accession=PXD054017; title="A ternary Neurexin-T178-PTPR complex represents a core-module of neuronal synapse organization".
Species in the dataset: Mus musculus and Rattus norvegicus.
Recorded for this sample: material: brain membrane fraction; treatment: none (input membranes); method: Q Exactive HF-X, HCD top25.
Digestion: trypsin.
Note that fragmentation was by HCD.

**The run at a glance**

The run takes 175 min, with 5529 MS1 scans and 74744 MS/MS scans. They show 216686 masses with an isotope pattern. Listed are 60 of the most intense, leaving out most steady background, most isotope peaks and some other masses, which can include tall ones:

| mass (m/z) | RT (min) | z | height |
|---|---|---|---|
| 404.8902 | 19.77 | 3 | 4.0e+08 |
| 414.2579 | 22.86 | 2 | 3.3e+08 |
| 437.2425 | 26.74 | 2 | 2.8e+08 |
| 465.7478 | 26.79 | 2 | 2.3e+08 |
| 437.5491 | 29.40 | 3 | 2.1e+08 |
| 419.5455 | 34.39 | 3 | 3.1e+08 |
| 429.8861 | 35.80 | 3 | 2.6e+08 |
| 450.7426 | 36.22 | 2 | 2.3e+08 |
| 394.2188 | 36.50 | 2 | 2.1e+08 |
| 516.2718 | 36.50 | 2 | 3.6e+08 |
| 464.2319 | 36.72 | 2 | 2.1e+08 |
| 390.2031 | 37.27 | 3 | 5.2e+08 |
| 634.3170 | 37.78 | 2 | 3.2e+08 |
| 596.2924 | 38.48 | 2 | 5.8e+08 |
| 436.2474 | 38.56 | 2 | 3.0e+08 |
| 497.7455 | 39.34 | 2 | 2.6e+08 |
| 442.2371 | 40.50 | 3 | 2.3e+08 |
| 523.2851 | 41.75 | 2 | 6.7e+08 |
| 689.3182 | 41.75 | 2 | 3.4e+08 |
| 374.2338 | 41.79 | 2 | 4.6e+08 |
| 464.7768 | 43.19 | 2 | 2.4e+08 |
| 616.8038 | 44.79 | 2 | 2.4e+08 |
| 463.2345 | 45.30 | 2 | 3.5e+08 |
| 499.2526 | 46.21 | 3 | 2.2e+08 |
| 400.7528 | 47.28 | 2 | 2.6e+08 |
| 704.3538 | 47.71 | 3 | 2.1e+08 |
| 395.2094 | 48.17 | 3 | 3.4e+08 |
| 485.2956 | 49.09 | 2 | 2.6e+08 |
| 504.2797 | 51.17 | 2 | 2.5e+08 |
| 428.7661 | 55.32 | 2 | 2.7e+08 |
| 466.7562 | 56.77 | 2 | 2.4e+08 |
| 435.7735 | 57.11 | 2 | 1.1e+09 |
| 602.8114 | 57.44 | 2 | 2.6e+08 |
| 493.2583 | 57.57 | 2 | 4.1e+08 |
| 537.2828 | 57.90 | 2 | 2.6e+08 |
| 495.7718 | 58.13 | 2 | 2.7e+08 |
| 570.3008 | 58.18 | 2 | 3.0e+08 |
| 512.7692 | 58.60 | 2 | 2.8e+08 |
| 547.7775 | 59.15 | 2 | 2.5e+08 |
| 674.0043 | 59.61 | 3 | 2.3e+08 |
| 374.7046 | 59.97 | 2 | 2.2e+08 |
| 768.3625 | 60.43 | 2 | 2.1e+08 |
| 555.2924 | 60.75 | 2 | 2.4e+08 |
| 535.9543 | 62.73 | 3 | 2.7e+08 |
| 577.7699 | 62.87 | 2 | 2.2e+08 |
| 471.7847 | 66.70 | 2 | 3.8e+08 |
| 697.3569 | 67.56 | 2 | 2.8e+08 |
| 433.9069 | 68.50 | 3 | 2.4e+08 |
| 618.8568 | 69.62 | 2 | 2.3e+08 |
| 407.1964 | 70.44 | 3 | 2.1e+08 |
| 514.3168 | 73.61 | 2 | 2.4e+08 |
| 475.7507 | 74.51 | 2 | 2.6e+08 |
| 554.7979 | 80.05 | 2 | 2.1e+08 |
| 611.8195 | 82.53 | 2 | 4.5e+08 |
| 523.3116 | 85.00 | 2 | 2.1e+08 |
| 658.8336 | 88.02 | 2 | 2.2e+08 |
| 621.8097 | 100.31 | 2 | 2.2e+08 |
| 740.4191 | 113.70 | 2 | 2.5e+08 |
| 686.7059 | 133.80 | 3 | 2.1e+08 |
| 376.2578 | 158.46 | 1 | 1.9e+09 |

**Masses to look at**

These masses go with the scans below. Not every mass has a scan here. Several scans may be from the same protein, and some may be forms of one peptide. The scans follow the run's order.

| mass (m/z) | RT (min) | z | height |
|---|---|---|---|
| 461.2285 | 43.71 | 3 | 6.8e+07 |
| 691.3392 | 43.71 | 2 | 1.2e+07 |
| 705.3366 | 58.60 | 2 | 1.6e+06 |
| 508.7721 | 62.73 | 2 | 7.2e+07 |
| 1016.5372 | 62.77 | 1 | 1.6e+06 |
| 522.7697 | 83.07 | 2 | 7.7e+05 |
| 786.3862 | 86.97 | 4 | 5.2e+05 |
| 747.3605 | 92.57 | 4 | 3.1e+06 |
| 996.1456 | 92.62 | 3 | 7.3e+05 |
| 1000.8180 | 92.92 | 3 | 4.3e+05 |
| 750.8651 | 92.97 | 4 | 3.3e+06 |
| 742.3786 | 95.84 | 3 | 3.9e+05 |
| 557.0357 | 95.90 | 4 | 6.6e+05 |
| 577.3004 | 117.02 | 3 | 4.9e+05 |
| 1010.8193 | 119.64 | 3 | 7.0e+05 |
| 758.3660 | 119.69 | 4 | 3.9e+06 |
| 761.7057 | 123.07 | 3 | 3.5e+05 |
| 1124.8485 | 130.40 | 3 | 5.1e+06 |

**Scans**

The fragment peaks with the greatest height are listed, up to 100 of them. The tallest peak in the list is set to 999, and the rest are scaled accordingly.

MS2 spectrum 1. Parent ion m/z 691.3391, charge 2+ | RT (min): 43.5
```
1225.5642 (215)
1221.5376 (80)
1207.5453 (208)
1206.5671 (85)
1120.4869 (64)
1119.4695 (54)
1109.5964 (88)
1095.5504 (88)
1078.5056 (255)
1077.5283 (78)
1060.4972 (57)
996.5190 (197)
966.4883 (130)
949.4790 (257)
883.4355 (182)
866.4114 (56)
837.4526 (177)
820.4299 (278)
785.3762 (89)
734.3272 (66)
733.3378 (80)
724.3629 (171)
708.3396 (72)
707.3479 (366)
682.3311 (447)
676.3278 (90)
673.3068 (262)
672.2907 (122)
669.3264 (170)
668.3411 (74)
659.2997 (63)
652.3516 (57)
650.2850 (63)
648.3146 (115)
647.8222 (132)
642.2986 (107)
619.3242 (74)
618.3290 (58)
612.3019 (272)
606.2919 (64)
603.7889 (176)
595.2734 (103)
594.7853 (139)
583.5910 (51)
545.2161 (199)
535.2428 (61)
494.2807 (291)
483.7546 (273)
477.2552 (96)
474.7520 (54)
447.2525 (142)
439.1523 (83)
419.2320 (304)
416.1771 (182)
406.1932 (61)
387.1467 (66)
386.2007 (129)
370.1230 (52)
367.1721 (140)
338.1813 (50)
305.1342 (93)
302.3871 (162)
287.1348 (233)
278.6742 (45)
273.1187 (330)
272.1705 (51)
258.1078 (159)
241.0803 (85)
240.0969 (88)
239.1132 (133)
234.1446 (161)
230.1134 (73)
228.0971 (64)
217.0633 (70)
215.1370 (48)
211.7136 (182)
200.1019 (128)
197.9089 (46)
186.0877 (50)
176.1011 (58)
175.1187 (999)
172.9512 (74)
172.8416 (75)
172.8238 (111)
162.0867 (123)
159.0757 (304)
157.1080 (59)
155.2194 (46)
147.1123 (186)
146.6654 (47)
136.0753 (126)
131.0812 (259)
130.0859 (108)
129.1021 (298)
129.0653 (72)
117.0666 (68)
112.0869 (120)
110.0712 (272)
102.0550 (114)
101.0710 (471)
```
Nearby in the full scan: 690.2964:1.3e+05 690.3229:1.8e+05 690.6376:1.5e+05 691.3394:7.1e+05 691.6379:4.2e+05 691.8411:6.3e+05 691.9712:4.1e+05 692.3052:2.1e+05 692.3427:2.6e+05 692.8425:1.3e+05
Call: SAQEEITEYRR
Assignment confidence: 99%
Source protein: Neurofilament heavy polypeptide (Nefh, P19246)
Peak annotations: 175.1187 -> y1; 494.2807 -> y3; 724.3629 -> y5; 837.4526 -> y6; 419.2320 -> y6^2; 966.4883 -> y7; 483.7546 -> y7^2; 1095.5504 -> y8; 612.3019 -> y9^2; 647.8222 -> y10^2; 159.0757 -> b2; 287.1348 -> b3; 416.1771 -> b4; 545.2161 -> b5; 1207.5453 -> b10; 157.1080 -> y1-H2O; 477.2552 -> y3-NH3; 606.2919 -> y4-NH3; 707.3479 -> y5-NH3; 820.4299 -> y6-NH3; 949.4790 -> y7-NH3; 474.7520 -> y7-H2O^2; 1077.5283 -> y8-H2O; 1078.5056 -> y8-NH3; 1206.5671 -> y9-NH3; 603.7889 -> y9-NH3^2; 595.2734 -> b10-H2O^2; 131.0812 -> a2; 682.3311 -> parent-H2O^2; 200.1019 -> AQ internal; 215.1370 -> IT internal; 230.1134 -> QE-CO internal; 240.0969 -> QE-H2O internal; 258.1078 -> QE internal; 387.1467 -> QEE internal; 101.0710 -> imm(Q); 102.0550 -> imm(E); 112.0869 -> imm(R-NH3); 136.0753 -> imm(Y); 648.3146 -> y10^2+i; 708.3396 -> y5-NH3+i

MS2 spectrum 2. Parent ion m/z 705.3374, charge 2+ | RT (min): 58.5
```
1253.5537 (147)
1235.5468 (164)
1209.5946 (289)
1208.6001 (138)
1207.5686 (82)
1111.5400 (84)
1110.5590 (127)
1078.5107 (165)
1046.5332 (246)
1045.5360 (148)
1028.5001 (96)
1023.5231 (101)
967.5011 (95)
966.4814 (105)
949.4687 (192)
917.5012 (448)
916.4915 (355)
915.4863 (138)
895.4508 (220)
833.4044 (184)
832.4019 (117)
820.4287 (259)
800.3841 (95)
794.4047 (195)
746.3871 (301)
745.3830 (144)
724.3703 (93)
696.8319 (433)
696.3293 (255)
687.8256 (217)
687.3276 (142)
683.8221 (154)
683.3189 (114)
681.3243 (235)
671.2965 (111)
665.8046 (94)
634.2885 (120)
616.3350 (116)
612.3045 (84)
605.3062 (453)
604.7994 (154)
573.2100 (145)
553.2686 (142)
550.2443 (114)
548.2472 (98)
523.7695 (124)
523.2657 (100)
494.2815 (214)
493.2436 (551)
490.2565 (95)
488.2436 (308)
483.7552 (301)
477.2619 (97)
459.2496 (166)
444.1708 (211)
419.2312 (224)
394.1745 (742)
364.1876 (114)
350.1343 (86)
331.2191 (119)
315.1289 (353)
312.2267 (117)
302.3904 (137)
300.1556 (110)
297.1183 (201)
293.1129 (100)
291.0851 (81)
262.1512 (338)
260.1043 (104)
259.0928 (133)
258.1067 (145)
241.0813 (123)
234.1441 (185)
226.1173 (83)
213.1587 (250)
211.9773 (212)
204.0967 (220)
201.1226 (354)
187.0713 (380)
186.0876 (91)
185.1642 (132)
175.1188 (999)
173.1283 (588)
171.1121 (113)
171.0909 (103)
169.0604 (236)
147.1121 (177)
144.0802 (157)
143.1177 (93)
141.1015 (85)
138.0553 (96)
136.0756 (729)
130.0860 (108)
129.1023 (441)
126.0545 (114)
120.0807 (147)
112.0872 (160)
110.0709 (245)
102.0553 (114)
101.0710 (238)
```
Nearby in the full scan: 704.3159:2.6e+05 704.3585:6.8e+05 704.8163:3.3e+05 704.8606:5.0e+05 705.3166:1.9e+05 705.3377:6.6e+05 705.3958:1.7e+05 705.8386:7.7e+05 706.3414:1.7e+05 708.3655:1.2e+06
Compared with scan 1, the neutral mass is about 28.00 Da heavier. Recurring here: that scan's y1, y3, y5, y6^2, y7^2 and y9^2. Moved by the same mass: that scan's b2 to 187.0713, b3 to 315.1289, b4 to 444.1708, b5 to 573.2100, b10 to 1235.5468.
Call: [+27.9949]-SAQEEITEYRR
Assignment confidence: 80%
Could also be: S[+27.9949]AQEEITEYRR (10%)
Source protein: Neurofilament heavy polypeptide (Nefh, P19246)
Peak annotations (first sequence): 175.1188 -> y1; 331.2191 -> y2; 494.2815 -> y3; 724.3703 -> y5; 419.2312 -> y6^2; 483.7552 -> y7^2; 612.3045 -> y9^2; 187.0713 -> b2; 315.1289 -> b3; 444.1708 -> b4; 573.2100 -> b5; 1235.5468 -> b10; 477.2619 -> y3-NH3; 605.3062 -> y4-H2O; 820.4287 -> y6-NH3; 949.4687 -> y7-NH3; 1078.5107 -> y8-NH3; 169.0604 -> b2-H2O; 297.1183 -> b3-H2O; 1207.5686 -> a10; 696.3293 -> parent-H2O^2; 101.0710 -> imm(Q); 102.0553 -> imm(E); 112.0872 -> imm(R-NH3); 136.0756 -> imm(Y)

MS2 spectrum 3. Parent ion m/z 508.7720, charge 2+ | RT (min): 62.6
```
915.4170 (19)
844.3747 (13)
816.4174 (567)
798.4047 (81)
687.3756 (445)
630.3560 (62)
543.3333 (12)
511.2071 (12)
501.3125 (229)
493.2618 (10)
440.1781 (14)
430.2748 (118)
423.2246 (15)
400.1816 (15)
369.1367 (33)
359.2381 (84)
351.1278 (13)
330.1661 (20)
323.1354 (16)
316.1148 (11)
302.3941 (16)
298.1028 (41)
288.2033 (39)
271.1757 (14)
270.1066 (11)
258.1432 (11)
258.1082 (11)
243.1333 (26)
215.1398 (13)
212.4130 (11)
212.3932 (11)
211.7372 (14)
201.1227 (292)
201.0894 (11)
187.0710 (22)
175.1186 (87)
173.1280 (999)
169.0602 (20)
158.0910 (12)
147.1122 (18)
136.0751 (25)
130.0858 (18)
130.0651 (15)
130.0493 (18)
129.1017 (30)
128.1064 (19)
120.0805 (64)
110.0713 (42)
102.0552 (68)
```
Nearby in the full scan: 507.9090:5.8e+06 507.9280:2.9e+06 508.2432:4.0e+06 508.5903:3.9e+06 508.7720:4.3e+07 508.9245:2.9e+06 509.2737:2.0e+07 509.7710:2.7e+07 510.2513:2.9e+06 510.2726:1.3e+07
Call: SLEGEAAALR
Assignment confidence: 99%
Source protein: Neurofilament heavy polypeptide (Nefh, P19246)
Peak annotations: 175.1186 -> y1; 288.2033 -> y2; 359.2381 -> y3; 430.2748 -> y4; 501.3125 -> y5; 630.3560 -> y6; 687.3756 -> y7; 816.4174 -> y8; 201.1227 -> b2; 330.1661 -> b3; 158.0910 -> y1-NH3; 271.1757 -> y2-NH3; 798.4047 -> y8-H2O; 173.1280 -> a2; 169.0602 -> EG-H2O internal; 187.0710 -> EG internal; 201.0894 -> EA internal; 215.1398 -> LE-CO internal; 243.1333 -> LE internal; 258.1082 -> GEA internal; 298.1028 -> EGE-H2O internal; 316.1148 -> EGE internal; 102.0552 -> imm(E)

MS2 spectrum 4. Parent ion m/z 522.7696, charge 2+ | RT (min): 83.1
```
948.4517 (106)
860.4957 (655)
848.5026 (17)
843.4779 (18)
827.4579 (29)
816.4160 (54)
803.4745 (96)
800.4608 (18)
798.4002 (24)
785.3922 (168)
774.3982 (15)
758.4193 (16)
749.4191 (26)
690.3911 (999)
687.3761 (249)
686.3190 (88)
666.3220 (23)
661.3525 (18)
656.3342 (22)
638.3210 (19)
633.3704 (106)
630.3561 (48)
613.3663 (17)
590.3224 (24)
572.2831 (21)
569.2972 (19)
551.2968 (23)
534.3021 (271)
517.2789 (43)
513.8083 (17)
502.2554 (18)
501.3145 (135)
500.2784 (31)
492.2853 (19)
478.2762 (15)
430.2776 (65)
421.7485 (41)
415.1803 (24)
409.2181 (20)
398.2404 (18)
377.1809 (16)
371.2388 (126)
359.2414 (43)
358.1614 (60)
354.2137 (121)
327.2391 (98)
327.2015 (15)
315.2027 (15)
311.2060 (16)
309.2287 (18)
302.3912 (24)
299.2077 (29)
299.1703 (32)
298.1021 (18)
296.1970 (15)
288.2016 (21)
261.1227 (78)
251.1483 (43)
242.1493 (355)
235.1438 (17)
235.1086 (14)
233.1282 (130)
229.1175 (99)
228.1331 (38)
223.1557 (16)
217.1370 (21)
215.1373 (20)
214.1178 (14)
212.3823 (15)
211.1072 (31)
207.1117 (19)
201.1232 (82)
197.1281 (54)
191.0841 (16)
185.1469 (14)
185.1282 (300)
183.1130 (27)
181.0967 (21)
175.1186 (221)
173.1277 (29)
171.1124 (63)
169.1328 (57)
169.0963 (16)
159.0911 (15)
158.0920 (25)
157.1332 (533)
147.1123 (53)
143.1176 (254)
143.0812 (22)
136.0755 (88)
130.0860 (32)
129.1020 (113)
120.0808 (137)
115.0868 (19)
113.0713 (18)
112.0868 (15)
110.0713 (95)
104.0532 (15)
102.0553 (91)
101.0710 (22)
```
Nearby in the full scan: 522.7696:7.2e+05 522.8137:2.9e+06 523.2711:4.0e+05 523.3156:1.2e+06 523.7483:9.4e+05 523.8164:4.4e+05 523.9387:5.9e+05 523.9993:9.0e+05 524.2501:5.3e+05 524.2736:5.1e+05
Against scan 3, the neutral mass is about 28.00 Da heavier. Recurring here: scan 3's y1, y2, y3, y4, y5, y6, y7 and y8. Shifted by that mass: that scan's b2 to 229.1175, b3 to 358.1614.
Call: [+27.9949]-SLEGEAAALR
Assignment confidence: 80%
Could also be: S[+27.9949]LEGEAAALR (10%)
Source protein: Neurofilament heavy polypeptide (Nefh, P19246)
Peak annotations (first sequence): 175.1186 -> y1; 288.2016 -> y2; 359.2414 -> y3; 430.2776 -> y4; 501.3145 -> y5; 630.3561 -> y6; 687.3761 -> y7; 816.4160 -> y8; 229.1175 -> b2; 358.1614 -> b3; 415.1803 -> b4; 158.0920 -> y1-NH3; 798.4002 -> y8-H2O; 211.1072 -> b2-H2O; 201.1232 -> a2; 102.0553 -> imm(E); 112.0868 -> imm(R-NH3)

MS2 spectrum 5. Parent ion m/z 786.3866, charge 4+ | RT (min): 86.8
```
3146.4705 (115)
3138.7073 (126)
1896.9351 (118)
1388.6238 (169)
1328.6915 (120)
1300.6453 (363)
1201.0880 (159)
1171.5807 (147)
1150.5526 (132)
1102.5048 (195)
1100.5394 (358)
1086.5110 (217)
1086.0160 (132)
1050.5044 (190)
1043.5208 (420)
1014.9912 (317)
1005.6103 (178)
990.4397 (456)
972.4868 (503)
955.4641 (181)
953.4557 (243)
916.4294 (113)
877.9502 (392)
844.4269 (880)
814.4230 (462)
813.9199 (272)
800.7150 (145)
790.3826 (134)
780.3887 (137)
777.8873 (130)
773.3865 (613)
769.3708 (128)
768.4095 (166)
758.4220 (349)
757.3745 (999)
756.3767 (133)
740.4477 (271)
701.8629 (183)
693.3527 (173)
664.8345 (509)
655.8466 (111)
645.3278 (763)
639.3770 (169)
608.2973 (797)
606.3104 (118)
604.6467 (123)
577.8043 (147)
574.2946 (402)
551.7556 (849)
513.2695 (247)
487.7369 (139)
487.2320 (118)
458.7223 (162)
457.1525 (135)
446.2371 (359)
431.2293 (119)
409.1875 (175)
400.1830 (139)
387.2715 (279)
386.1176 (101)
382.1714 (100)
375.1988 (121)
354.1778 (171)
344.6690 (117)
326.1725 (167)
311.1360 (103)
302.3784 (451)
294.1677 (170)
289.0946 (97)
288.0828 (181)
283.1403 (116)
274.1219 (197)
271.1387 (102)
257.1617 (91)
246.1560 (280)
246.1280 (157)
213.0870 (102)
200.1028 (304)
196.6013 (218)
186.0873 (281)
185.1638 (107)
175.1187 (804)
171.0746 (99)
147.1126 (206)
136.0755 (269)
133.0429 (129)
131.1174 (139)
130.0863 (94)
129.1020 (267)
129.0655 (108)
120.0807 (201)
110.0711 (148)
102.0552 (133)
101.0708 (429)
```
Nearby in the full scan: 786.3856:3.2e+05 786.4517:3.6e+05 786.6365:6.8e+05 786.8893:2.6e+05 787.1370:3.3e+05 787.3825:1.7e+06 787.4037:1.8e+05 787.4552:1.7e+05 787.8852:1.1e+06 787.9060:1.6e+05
Call: RHHQEEVGELLGQIQGC[+57.0215]GAAQAQAQAEAR
Assignment confidence: 99%
Source protein: Neurofilament heavy polypeptide (Nefh, P19246)
Peak annotations: 175.1187 -> y1; 246.1560 -> y2; 375.1988 -> y3; 446.2371 -> y4; 574.2946 -> y5; 645.3278 -> y6; 773.3865 -> y7; 844.4269 -> y8; 972.4868 -> y9; 1043.5208 -> y10; 1171.5807 -> y12; 1388.6238 -> y14; 294.1677 -> b2; 431.2293 -> b3; 344.6690 -> b5^2; 409.1875 -> b6^2; 916.4294 -> b7; 458.7223 -> b7^2; 487.2320 -> b8^2; 1102.5048 -> b9; 551.7556 -> b9^2; 608.2973 -> b10^2; 664.8345 -> b11^2; 693.3527 -> b12^2; 757.3745 -> b13^2; 813.9199 -> b14^2; 877.9502 -> b15^2; 604.6467 -> b16^3; 1014.9912 -> b18^2; 1050.5044 -> b19^2; 1086.0160 -> b20^2; 271.1387 -> b4-H2O^2; 400.1830 -> b6-H2O^2; 955.4641 -> b8-H2O; 129.0655 -> GA internal; 186.0873 -> GQ internal; 200.1028 -> AQ internal; 289.0946 -> C[+57.0215]GA internal; 101.0708 -> imm(Q); 102.0552 -> imm(E); 110.0711 -> imm(H); 133.0429 -> imm(C(cam)); 487.7369 -> b8^2+i; 814.4230 -> b14^2+i; 1086.5110 -> b20^2+i

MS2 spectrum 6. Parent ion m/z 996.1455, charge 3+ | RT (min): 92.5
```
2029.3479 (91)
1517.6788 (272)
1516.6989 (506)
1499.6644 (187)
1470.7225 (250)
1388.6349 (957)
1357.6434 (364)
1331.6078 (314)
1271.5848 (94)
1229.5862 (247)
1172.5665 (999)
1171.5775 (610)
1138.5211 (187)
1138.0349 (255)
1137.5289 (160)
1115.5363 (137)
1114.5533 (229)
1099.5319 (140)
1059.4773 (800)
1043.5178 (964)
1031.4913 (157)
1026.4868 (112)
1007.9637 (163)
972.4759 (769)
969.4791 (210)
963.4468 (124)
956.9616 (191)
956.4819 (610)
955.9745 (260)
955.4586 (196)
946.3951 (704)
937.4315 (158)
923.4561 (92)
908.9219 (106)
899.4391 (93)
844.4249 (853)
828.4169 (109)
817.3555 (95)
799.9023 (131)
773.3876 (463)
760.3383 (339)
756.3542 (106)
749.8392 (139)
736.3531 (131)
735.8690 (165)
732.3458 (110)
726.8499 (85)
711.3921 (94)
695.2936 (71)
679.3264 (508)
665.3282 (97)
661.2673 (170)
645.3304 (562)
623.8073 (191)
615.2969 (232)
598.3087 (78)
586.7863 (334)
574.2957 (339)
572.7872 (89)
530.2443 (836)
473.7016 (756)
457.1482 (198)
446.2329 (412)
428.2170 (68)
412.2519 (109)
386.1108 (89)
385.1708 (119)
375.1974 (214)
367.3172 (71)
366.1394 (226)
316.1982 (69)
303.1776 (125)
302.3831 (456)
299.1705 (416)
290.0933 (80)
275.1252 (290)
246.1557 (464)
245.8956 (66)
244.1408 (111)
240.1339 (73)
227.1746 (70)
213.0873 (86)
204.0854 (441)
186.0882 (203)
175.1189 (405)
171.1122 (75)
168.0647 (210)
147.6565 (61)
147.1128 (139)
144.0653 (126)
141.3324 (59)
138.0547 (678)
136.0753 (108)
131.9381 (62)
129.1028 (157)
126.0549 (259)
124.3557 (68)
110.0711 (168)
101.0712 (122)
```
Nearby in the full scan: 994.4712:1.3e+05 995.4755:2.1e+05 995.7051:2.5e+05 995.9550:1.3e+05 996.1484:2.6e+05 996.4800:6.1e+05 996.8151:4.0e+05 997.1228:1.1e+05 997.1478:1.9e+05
Against scan 5, this peptide measures about 156.10 Da lighter. Shared peaks include scan 5's y5, y6, y7, y8, y9, y10, y12 and y14. Moved by the same mass, divided by the ion's charge: that scan's b3 to 275.1252 (b2 here), b7 to 760.3383 (b6 here), b9 to 946.3951 (b8 here), b9^2 to 473.7016 (b8^2 here), b10^2 to 530.2443 (b9^2 here).
Call: HHQEEVGELLGQIQGC[+57.0215]GAAQAQAQAEAR
Assignment confidence: 99%
Source protein: Neurofilament heavy polypeptide (Nefh, P19246)
Peak annotations: 175.1189 -> y1; 246.1557 -> y2; 375.1974 -> y3; 446.2329 -> y4; 574.2957 -> y5; 645.3304 -> y6; 773.3876 -> y7; 844.4249 -> y8; 972.4759 -> y9; 1043.5178 -> y10; 1114.5533 -> y11; 1171.5775 -> y12; 1331.6078 -> y13; 1388.6349 -> y14; 1516.6989 -> y15; 275.1252 -> b2; 661.2673 -> b5; 760.3383 -> b6; 817.3555 -> b7; 946.3951 -> b8; 473.7016 -> b8^2; 1059.4773 -> b9; 530.2443 -> b9^2; 1172.5665 -> b10; 586.7863 -> b10^2; 1229.5862 -> b11; 615.2969 -> b11^2; 1357.6434 -> b12; 679.3264 -> b12^2; 1470.7225 -> b13; 735.8690 -> b13^2; 799.9023 -> b14^2; 828.4169 -> b15^2; 1007.9637 -> b19^2; 428.2170 -> y4-H2O; 756.3542 -> y7-NH3; 955.4586 -> y9-NH3; 1026.4868 -> y10-NH3; 1499.6644 -> y15-NH3; 749.8392 -> y15-H2O^2; 385.1708 -> b3-H2O; 963.4468 -> b18-H2O^2; 732.3458 -> a6; 1031.4913 -> a9; 171.1122 -> LG internal; 186.0882 -> GQ internal; 227.1746 -> LL internal; 299.1705 -> LGQ internal; 412.2519 -> LLGQ internal; 101.0712 -> imm(Q); 110.0711 -> imm(H); 1517.6788 -> y15+i

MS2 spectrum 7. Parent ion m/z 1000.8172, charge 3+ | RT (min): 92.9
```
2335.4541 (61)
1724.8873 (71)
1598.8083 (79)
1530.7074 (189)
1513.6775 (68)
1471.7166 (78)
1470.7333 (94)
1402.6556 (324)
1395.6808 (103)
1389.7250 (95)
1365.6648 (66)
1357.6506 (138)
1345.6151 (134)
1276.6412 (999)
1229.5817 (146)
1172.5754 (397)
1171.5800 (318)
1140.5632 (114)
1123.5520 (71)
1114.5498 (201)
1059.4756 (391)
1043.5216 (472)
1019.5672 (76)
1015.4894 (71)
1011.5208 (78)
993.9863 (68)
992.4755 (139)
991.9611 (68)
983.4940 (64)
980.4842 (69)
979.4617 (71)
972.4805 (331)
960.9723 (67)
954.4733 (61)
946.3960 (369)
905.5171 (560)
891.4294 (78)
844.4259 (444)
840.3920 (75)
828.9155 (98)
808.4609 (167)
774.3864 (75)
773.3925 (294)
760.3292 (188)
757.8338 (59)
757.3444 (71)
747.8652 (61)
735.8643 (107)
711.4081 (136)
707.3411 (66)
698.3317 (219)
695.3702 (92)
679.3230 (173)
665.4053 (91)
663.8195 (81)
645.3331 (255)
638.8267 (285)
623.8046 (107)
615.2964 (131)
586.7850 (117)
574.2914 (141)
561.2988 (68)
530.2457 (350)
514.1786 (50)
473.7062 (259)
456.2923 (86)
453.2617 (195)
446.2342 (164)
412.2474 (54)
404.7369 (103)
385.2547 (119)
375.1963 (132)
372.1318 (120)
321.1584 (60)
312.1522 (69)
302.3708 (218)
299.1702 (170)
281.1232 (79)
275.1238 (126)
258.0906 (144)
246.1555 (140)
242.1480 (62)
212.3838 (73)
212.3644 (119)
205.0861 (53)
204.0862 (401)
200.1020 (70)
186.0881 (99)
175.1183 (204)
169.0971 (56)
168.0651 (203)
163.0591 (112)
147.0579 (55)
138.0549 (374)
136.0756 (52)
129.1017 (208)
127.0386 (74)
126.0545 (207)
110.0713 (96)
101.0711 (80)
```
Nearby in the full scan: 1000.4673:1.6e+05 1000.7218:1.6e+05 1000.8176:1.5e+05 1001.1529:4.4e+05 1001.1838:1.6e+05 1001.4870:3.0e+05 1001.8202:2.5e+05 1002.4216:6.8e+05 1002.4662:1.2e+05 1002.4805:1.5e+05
Against scan 6, this peptide measures about 14.02 Da heavier. Shared peaks include that scan's y5, y6, y7, y8, y9, y10, y11 and y12. Shifted by that mass: that scan's y13 to 1345.6151, y14 to 1402.6556, y15 to 1530.7074.
Call: HHQEEVGELLGQIQGC[+71.0371]GAAQAQAQAEAR
Assignment confidence: 90%
Source protein: Neurofilament heavy polypeptide (Nefh, P19246)
Peak annotations: 175.1183 -> y1; 246.1555 -> y2; 375.1963 -> y3; 446.2342 -> y4; 574.2914 -> y5; 645.3331 -> y6; 773.3925 -> y7; 844.4259 -> y8; 972.4805 -> y9; 1043.5216 -> y10; 1114.5498 -> y11; 1171.5800 -> y12; 1345.6151 -> y13; 1402.6556 -> y14; 1530.7074 -> y15; 275.1238 -> b2; 760.3292 -> b6; 946.3960 -> b8; 473.7062 -> b8^2; 1059.4756 -> b9; 530.2457 -> b9^2; 1172.5754 -> b10; 586.7850 -> b10^2; 1229.5817 -> b11; 615.2964 -> b11^2; 1357.6506 -> b12; 679.3230 -> b12^2; 1470.7333 -> b13; 735.8643 -> b13^2; 1598.8083 -> b14; 979.4617 -> b18^2; 954.4733 -> y9-H2O; 1513.6775 -> y15-NH3; 757.3444 -> y15-NH3^2; 186.0881 -> GQ internal; 200.1020 -> AQ internal; 242.1480 -> QI internal; 299.1702 -> LGQ internal; 412.2474 -> LLGQ internal; 101.0711 -> imm(Q); 110.0713 -> imm(H); 757.8338 -> y15-NH3^2+i; 774.3864 -> y7+i; 1471.7166 -> b13+i

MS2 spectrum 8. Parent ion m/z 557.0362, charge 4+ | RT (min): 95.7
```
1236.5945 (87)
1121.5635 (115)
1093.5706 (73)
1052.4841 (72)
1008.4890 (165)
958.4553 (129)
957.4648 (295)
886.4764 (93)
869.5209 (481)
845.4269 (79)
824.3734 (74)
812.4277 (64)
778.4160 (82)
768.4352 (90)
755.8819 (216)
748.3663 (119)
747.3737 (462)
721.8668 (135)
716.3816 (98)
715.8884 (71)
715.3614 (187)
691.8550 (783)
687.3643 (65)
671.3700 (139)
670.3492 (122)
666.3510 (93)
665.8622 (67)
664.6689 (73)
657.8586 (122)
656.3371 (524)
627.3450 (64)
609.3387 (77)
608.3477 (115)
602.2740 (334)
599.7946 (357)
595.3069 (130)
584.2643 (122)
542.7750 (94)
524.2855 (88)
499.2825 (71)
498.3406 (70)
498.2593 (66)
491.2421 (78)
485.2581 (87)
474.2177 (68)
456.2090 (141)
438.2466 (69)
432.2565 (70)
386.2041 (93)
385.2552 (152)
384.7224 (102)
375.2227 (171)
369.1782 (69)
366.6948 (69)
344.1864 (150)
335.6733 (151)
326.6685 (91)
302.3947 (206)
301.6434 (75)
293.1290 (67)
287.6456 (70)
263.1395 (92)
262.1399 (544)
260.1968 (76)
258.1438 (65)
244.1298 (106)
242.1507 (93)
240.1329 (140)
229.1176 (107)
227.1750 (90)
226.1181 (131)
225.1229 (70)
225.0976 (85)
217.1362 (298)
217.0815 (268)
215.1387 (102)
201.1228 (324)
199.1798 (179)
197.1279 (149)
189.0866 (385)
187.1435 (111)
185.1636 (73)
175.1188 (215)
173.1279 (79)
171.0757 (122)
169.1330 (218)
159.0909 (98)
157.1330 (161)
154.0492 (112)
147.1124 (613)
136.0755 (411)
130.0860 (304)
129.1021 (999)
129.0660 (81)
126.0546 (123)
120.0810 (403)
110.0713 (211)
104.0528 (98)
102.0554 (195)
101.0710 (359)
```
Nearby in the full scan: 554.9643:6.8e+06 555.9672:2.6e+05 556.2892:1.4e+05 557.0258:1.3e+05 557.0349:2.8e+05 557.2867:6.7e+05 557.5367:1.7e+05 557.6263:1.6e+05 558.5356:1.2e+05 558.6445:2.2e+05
Call: SEKEQLQALNDRFAGYIDK
Assignment confidence: 99%
Source protein: Neurofilament heavy polypeptide (Nefh, P19246)
Peak annotations: 147.1124 -> y1; 262.1399 -> y2; 375.2227 -> y3; 595.3069 -> y5; 666.3510 -> y6; 485.2581 -> y8^2; 542.7750 -> y9^2; 599.7946 -> y10^2; 656.3371 -> y11^2; 691.8550 -> y12^2; 755.8819 -> y13^2; 812.4277 -> y14^2; 670.3492 -> y17^3; 217.0815 -> b2; 474.2177 -> b4; 602.2740 -> b5; 301.6434 -> b5^2; 715.3614 -> b6; 129.1021 -> y1-H2O; 130.0860 -> y1-NH3; 244.1298 -> y2-H2O; 747.3737 -> y13-NH3^2; 456.2090 -> b4-H2O; 584.2643 -> b5-H2O; 293.1290 -> b5-NH3^2; 189.0866 -> a2; 687.3643 -> a6; 129.0660 -> AG internal; 201.1228 -> ID-CO internal; 229.1176 -> ID internal; 240.1329 -> EK-H2O internal; 242.1507 -> QL internal; 258.1438 -> EK internal; 386.2041 -> KEQ internal; 499.2825 -> KEQL internal; 101.0710 -> imm(Q); 102.0554 -> imm(E); 120.0810 -> imm(F); 136.0755 -> imm(Y); 263.1395 -> y2+i

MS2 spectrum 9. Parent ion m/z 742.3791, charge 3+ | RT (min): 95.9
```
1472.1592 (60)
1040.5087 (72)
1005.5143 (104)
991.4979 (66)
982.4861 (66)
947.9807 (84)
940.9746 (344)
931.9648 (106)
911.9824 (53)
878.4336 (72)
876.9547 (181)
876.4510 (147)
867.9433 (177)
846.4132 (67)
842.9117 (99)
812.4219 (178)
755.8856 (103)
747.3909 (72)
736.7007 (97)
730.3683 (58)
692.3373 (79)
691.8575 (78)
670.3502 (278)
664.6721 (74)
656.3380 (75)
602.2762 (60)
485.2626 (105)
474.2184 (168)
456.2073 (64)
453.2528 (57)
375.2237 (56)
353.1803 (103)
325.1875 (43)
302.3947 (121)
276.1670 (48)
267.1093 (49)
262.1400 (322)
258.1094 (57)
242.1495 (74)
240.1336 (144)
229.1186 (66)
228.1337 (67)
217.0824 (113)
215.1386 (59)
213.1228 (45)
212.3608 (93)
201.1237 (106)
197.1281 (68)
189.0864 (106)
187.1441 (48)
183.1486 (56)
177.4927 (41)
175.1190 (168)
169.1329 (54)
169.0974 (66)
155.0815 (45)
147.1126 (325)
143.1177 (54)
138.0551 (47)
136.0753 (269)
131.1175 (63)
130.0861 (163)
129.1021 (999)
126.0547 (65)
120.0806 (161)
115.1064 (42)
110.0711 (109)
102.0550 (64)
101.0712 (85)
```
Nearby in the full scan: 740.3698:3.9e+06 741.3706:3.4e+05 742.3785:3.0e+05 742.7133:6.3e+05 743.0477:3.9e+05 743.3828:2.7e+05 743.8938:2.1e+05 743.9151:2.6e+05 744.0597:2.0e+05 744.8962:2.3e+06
The same neutral mass as scan 8, in a different charge state and at about the same time. Shared peaks include scan 8's y2, y3, y8^2, y11^2, y12^2, y13^2, y14^2 and y17^3.
Call: SEKEQLQALNDRFAGYIDK
Assignment confidence: 99%
Source protein: Neurofilament heavy polypeptide (Nefh, P19246)
Peak annotations: 147.1126 -> y1; 262.1400 -> y2; 375.2237 -> y3; 485.2626 -> y8^2; 656.3380 -> y11^2; 691.8575 -> y12^2; 755.8856 -> y13^2; 812.4219 -> y14^2; 876.4510 -> y15^2; 940.9746 -> y16^2; 670.3502 -> y17^3; 217.0824 -> b2; 474.2184 -> b4; 602.2762 -> b5; 982.4861 -> b17^2; 129.1021 -> y1-H2O; 130.0861 -> y1-NH3; 867.9433 -> y15-NH3^2; 931.9648 -> y16-H2O^2; 456.2073 -> b4-H2O; 189.0864 -> a2; 736.7007 -> parent-NH3^3; 201.1237 -> ID-CO internal; 228.1337 -> LN internal; 229.1186 -> ID internal; 242.1495 -> QL internal; 258.1094 -> EQ internal; 101.0712 -> imm(Q); 102.0550 -> imm(E); 120.0806 -> imm(F); 136.0753 -> imm(Y); 876.9547 -> y15^2+i

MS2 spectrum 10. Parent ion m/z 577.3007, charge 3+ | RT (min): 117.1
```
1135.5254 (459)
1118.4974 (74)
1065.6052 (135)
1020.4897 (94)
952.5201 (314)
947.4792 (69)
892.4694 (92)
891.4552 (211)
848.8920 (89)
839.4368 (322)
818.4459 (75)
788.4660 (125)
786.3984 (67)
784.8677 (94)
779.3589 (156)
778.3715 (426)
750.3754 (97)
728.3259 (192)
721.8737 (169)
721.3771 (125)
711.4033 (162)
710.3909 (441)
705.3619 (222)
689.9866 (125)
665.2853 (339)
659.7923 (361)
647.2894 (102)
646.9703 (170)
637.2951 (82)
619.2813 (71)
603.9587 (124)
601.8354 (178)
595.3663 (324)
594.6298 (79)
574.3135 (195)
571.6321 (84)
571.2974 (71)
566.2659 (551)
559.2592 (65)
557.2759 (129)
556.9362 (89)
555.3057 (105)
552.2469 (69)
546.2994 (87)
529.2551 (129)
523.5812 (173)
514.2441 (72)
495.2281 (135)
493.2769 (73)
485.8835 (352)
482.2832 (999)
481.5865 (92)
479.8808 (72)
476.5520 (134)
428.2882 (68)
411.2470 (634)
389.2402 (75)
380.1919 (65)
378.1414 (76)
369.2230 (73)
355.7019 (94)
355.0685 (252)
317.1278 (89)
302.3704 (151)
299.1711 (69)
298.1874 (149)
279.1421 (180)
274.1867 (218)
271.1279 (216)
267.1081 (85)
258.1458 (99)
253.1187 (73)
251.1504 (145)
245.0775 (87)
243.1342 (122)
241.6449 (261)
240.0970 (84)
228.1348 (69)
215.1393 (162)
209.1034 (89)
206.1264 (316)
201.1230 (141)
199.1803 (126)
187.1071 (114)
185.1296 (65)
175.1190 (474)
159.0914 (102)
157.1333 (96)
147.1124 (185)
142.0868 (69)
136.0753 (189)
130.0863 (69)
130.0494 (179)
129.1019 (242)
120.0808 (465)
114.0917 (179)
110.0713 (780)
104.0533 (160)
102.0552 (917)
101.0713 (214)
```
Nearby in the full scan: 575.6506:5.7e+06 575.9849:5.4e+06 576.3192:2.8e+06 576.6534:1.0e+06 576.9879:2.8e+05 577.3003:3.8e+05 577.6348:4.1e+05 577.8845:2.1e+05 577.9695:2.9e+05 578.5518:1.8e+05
Call: [+27.9949]-LEQEHLLEDIAHVR
Assignment confidence: 75%
Source protein: Neurofilament heavy polypeptide (Nefh, P19246), if the peptide is right
Peak annotations: 175.1190 -> y1; 274.1867 -> y2; 411.2470 -> y3; 206.1264 -> y3^2; 482.2832 -> y4; 241.6449 -> y4^2; 595.3663 -> y5; 298.1874 -> y5^2; 710.3909 -> y6; 355.7019 -> y6^2; 839.4368 -> y7; 952.5201 -> y8; 1065.6052 -> y9; 601.8354 -> y10^2; 142.0868 -> b1; 271.1279 -> b2; 665.2853 -> b5; 778.3715 -> b6; 891.4552 -> b7; 1020.4897 -> b8; 1135.5254 -> b9; 721.3771 -> y12-H2O^2; 721.8737 -> y12-NH3^2; 786.3984 -> y13-NH3^2; 253.1187 -> b2-H2O; 1118.4974 -> b9-NH3; 559.2592 -> b9-H2O^2; 114.0917 -> a1; 243.1342 -> a2; 637.2951 -> a5; 750.3754 -> a6; 571.2974 -> parent-H2O^3; 157.1333 -> IA-CO internal; 185.1296 -> IA internal; 209.1034 -> AH internal; 245.0775 -> ED internal; 251.1504 -> HL internal; 267.1081 -> EH internal; 380.1919 -> EHL internal; 493.2769 -> EHLL internal; 101.0713 -> imm(Q); 102.0552 -> imm(E); 110.0713 -> imm(H); 571.6321 -> parent-H2O^3+i; 711.4033 -> y6+i; 892.4694 -> b7+i

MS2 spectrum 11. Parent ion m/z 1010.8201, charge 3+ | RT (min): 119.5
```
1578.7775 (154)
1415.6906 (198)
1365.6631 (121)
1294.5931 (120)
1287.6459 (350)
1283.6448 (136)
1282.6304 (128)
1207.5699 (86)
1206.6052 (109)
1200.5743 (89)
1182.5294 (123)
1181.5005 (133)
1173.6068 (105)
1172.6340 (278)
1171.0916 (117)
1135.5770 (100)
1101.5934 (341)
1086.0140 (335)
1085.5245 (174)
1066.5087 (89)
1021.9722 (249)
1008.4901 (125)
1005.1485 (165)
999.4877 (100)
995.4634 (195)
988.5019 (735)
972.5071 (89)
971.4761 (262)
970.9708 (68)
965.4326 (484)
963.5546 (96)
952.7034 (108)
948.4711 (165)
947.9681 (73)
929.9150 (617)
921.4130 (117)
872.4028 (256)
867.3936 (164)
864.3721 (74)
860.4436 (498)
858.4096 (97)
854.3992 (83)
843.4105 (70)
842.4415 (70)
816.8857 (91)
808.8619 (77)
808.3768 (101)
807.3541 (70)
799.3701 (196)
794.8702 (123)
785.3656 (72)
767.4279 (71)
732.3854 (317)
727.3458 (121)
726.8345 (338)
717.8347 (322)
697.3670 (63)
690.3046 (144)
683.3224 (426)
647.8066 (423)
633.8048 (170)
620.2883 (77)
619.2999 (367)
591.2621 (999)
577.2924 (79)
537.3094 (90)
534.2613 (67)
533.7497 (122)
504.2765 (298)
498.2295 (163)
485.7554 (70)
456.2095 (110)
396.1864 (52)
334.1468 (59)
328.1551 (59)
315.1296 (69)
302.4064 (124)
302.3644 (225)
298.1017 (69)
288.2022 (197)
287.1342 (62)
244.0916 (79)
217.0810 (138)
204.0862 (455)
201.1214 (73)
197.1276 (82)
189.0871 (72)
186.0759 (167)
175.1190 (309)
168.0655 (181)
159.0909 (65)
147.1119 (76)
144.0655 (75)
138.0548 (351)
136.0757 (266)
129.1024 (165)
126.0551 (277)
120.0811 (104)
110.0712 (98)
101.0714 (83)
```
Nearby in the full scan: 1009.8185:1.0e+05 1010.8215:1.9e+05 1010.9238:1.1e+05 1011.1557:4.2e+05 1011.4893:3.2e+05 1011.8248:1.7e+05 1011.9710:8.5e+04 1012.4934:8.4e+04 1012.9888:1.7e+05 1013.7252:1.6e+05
Call: SELEDRHQADIASYQDAIQQLDSELR
Assignment confidence: 99%
Source protein: Neurofilament heavy polypeptide (Nefh, P19246)
Peak annotations: 175.1190 -> y1; 288.2022 -> y2; 504.2765 -> y4; 619.2999 -> y5; 732.3854 -> y6; 860.4436 -> y7; 988.5019 -> y8; 1101.5934 -> y9; 1172.6340 -> y10; 1287.6459 -> y11; 1415.6906 -> y12; 1578.7775 -> y13; 217.0810 -> b2; 867.3936 -> b7; 995.4634 -> b8; 498.2295 -> b8^2; 1066.5087 -> b9; 533.7497 -> b9^2; 1181.5005 -> b10; 591.2621 -> b10^2; 1294.5931 -> b11; 647.8066 -> b11^2; 1365.6631 -> b12; 683.3224 -> b12^2; 726.8345 -> b13^2; 808.3768 -> b14^2; 872.4028 -> b15^2; 929.9150 -> b16^2; 965.4326 -> b17^2; 1021.9722 -> b18^2; 1086.0140 -> b19^2; 842.4415 -> y7-H2O; 843.4105 -> y7-NH3; 971.4761 -> y8-NH3; 485.7554 -> y8-H2O^2; 717.8347 -> b13-H2O^2; 799.3701 -> b14-H2O^2; 921.4130 -> b16-NH3^2; 189.0871 -> a2; 1005.1485 -> parent-NH3^3; 244.0916 -> QD internal; 315.1296 -> QAD internal; 101.0714 -> imm(Q); 110.0712 -> imm(H); 136.0757 -> imm(Y); 727.3458 -> b13^2+i

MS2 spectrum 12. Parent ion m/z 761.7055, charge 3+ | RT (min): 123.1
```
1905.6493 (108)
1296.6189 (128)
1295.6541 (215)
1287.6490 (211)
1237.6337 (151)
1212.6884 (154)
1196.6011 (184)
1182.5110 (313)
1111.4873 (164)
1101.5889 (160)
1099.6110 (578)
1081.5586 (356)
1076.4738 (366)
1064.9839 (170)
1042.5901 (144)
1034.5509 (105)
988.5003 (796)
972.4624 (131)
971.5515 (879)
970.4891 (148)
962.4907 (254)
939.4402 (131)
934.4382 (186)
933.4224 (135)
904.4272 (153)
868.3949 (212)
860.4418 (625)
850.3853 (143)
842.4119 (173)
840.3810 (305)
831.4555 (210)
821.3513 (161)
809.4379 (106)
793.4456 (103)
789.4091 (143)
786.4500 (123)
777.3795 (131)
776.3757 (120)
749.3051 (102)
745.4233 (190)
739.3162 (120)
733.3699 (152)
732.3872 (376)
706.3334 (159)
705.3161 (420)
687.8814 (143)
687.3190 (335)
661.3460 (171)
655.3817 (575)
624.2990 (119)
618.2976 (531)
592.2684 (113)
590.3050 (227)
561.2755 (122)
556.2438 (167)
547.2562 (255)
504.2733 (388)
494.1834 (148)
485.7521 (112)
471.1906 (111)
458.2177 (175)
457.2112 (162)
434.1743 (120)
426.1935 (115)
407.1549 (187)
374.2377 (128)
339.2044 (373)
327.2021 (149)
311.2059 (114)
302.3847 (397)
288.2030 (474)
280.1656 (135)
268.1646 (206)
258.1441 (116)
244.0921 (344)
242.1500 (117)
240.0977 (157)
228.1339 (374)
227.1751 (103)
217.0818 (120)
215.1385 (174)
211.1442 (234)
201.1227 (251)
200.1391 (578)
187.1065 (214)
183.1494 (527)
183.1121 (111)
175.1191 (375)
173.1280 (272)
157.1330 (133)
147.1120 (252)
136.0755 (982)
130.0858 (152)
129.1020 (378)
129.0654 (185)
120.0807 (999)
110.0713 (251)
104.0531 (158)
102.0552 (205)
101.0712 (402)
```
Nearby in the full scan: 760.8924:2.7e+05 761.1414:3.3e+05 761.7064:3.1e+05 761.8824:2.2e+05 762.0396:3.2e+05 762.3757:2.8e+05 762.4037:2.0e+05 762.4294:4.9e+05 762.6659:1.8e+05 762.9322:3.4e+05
Compared with scan 11, the neutral mass is about 747.34 Da lighter. Recurring here: scan 11's y1, y2, y4, y6, y7, y8, y9 and y11. Shifted by that mass, divided by the ion's charge: that scan's b11 to 547.2562 (b5 here), b16^2 to 556.2438 (b10^2 here).
Call: HQAD[-18.0106]IASYQDAIQQLDSELR
Assignment confidence: 85%
Source protein: Neurofilament heavy polypeptide (Nefh, P19246)
Peak annotations: 175.1191 -> y1; 288.2030 -> y2; 504.2733 -> y4; 732.3872 -> y6; 860.4418 -> y7; 988.5003 -> y8; 1101.5889 -> y9; 1287.6490 -> y11; 434.1743 -> b4; 547.2562 -> b5; 618.2976 -> b6; 705.3161 -> b7; 868.3949 -> b8; 1111.4873 -> b10; 556.2438 -> b10^2; 1182.5110 -> b11; 776.3757 -> b14^2; 970.4891 -> y8-H2O; 485.7521 -> y8-H2O^2; 687.3190 -> b7-H2O; 850.3853 -> b8-H2O; 426.1935 -> b8-NH3^2; 590.3050 -> a6; 407.1549 -> YQD internal; 494.1834 -> SYQD internal; 101.0712 -> imm(Q); 102.0552 -> imm(E); 110.0713 -> imm(H); 136.0755 -> imm(Y)

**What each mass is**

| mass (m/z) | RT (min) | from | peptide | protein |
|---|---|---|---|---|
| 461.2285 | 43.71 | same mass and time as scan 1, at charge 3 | SAQEEITEYRR | Nefh |
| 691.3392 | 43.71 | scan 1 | SAQEEITEYRR | Nefh |
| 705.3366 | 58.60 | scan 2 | [+27.9949]-SAQEEITEYRR (site uncertain) | Nefh |
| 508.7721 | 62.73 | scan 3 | SLEGEAAALR | Nefh |
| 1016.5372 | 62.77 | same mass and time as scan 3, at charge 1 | SLEGEAAALR | Nefh |
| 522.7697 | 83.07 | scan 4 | [+27.9949]-SLEGEAAALR (site uncertain) | Nefh |
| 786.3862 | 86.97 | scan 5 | RHHQEEVGELLGQIQGC[+57.0215]GAAQAQAQAEAR | Nefh |
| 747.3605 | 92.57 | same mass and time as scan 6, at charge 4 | HHQEEVGELLGQIQGC[+57.0215]GAAQAQAQAEAR | Nefh |
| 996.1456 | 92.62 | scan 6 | HHQEEVGELLGQIQGC[+57.0215]GAAQAQAQAEAR | Nefh |
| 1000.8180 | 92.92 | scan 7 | HHQEEVGELLGQIQGC[+71.0371]GAAQAQAQAEAR | Nefh |
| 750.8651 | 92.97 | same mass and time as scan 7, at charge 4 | HHQEEVGELLGQIQGC[+71.0371]GAAQAQAQAEAR | Nefh |
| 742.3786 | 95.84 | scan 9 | SEKEQLQALNDRFAGYIDK | Nefh |
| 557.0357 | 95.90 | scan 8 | SEKEQLQALNDRFAGYIDK | Nefh |
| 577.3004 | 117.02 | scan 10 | [+27.9949]-LEQEHLLEDIAHVR (uncertain) | Nefh, if the peptide is right |
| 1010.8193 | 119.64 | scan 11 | SELEDRHQADIASYQDAIQQLDSELR | Nefh |
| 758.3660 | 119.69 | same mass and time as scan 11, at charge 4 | SELEDRHQADIASYQDAIQQLDSELR | Nefh |
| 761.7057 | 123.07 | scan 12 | HQAD[-18.0106]IASYQDAIQQLDSELR | Nefh |
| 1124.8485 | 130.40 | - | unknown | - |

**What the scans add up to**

- Scans 1, 2, 3, 4, 5, 6, 7, 8, 9, 11 and 12: 7 peptides of Neurofilament heavy polypeptide (Nefh, P19246). These scans cover residues 94-112, 122-131, 230-258, 311-321 and 345-370 of its 1090 residues. Scan 10 may belong here too.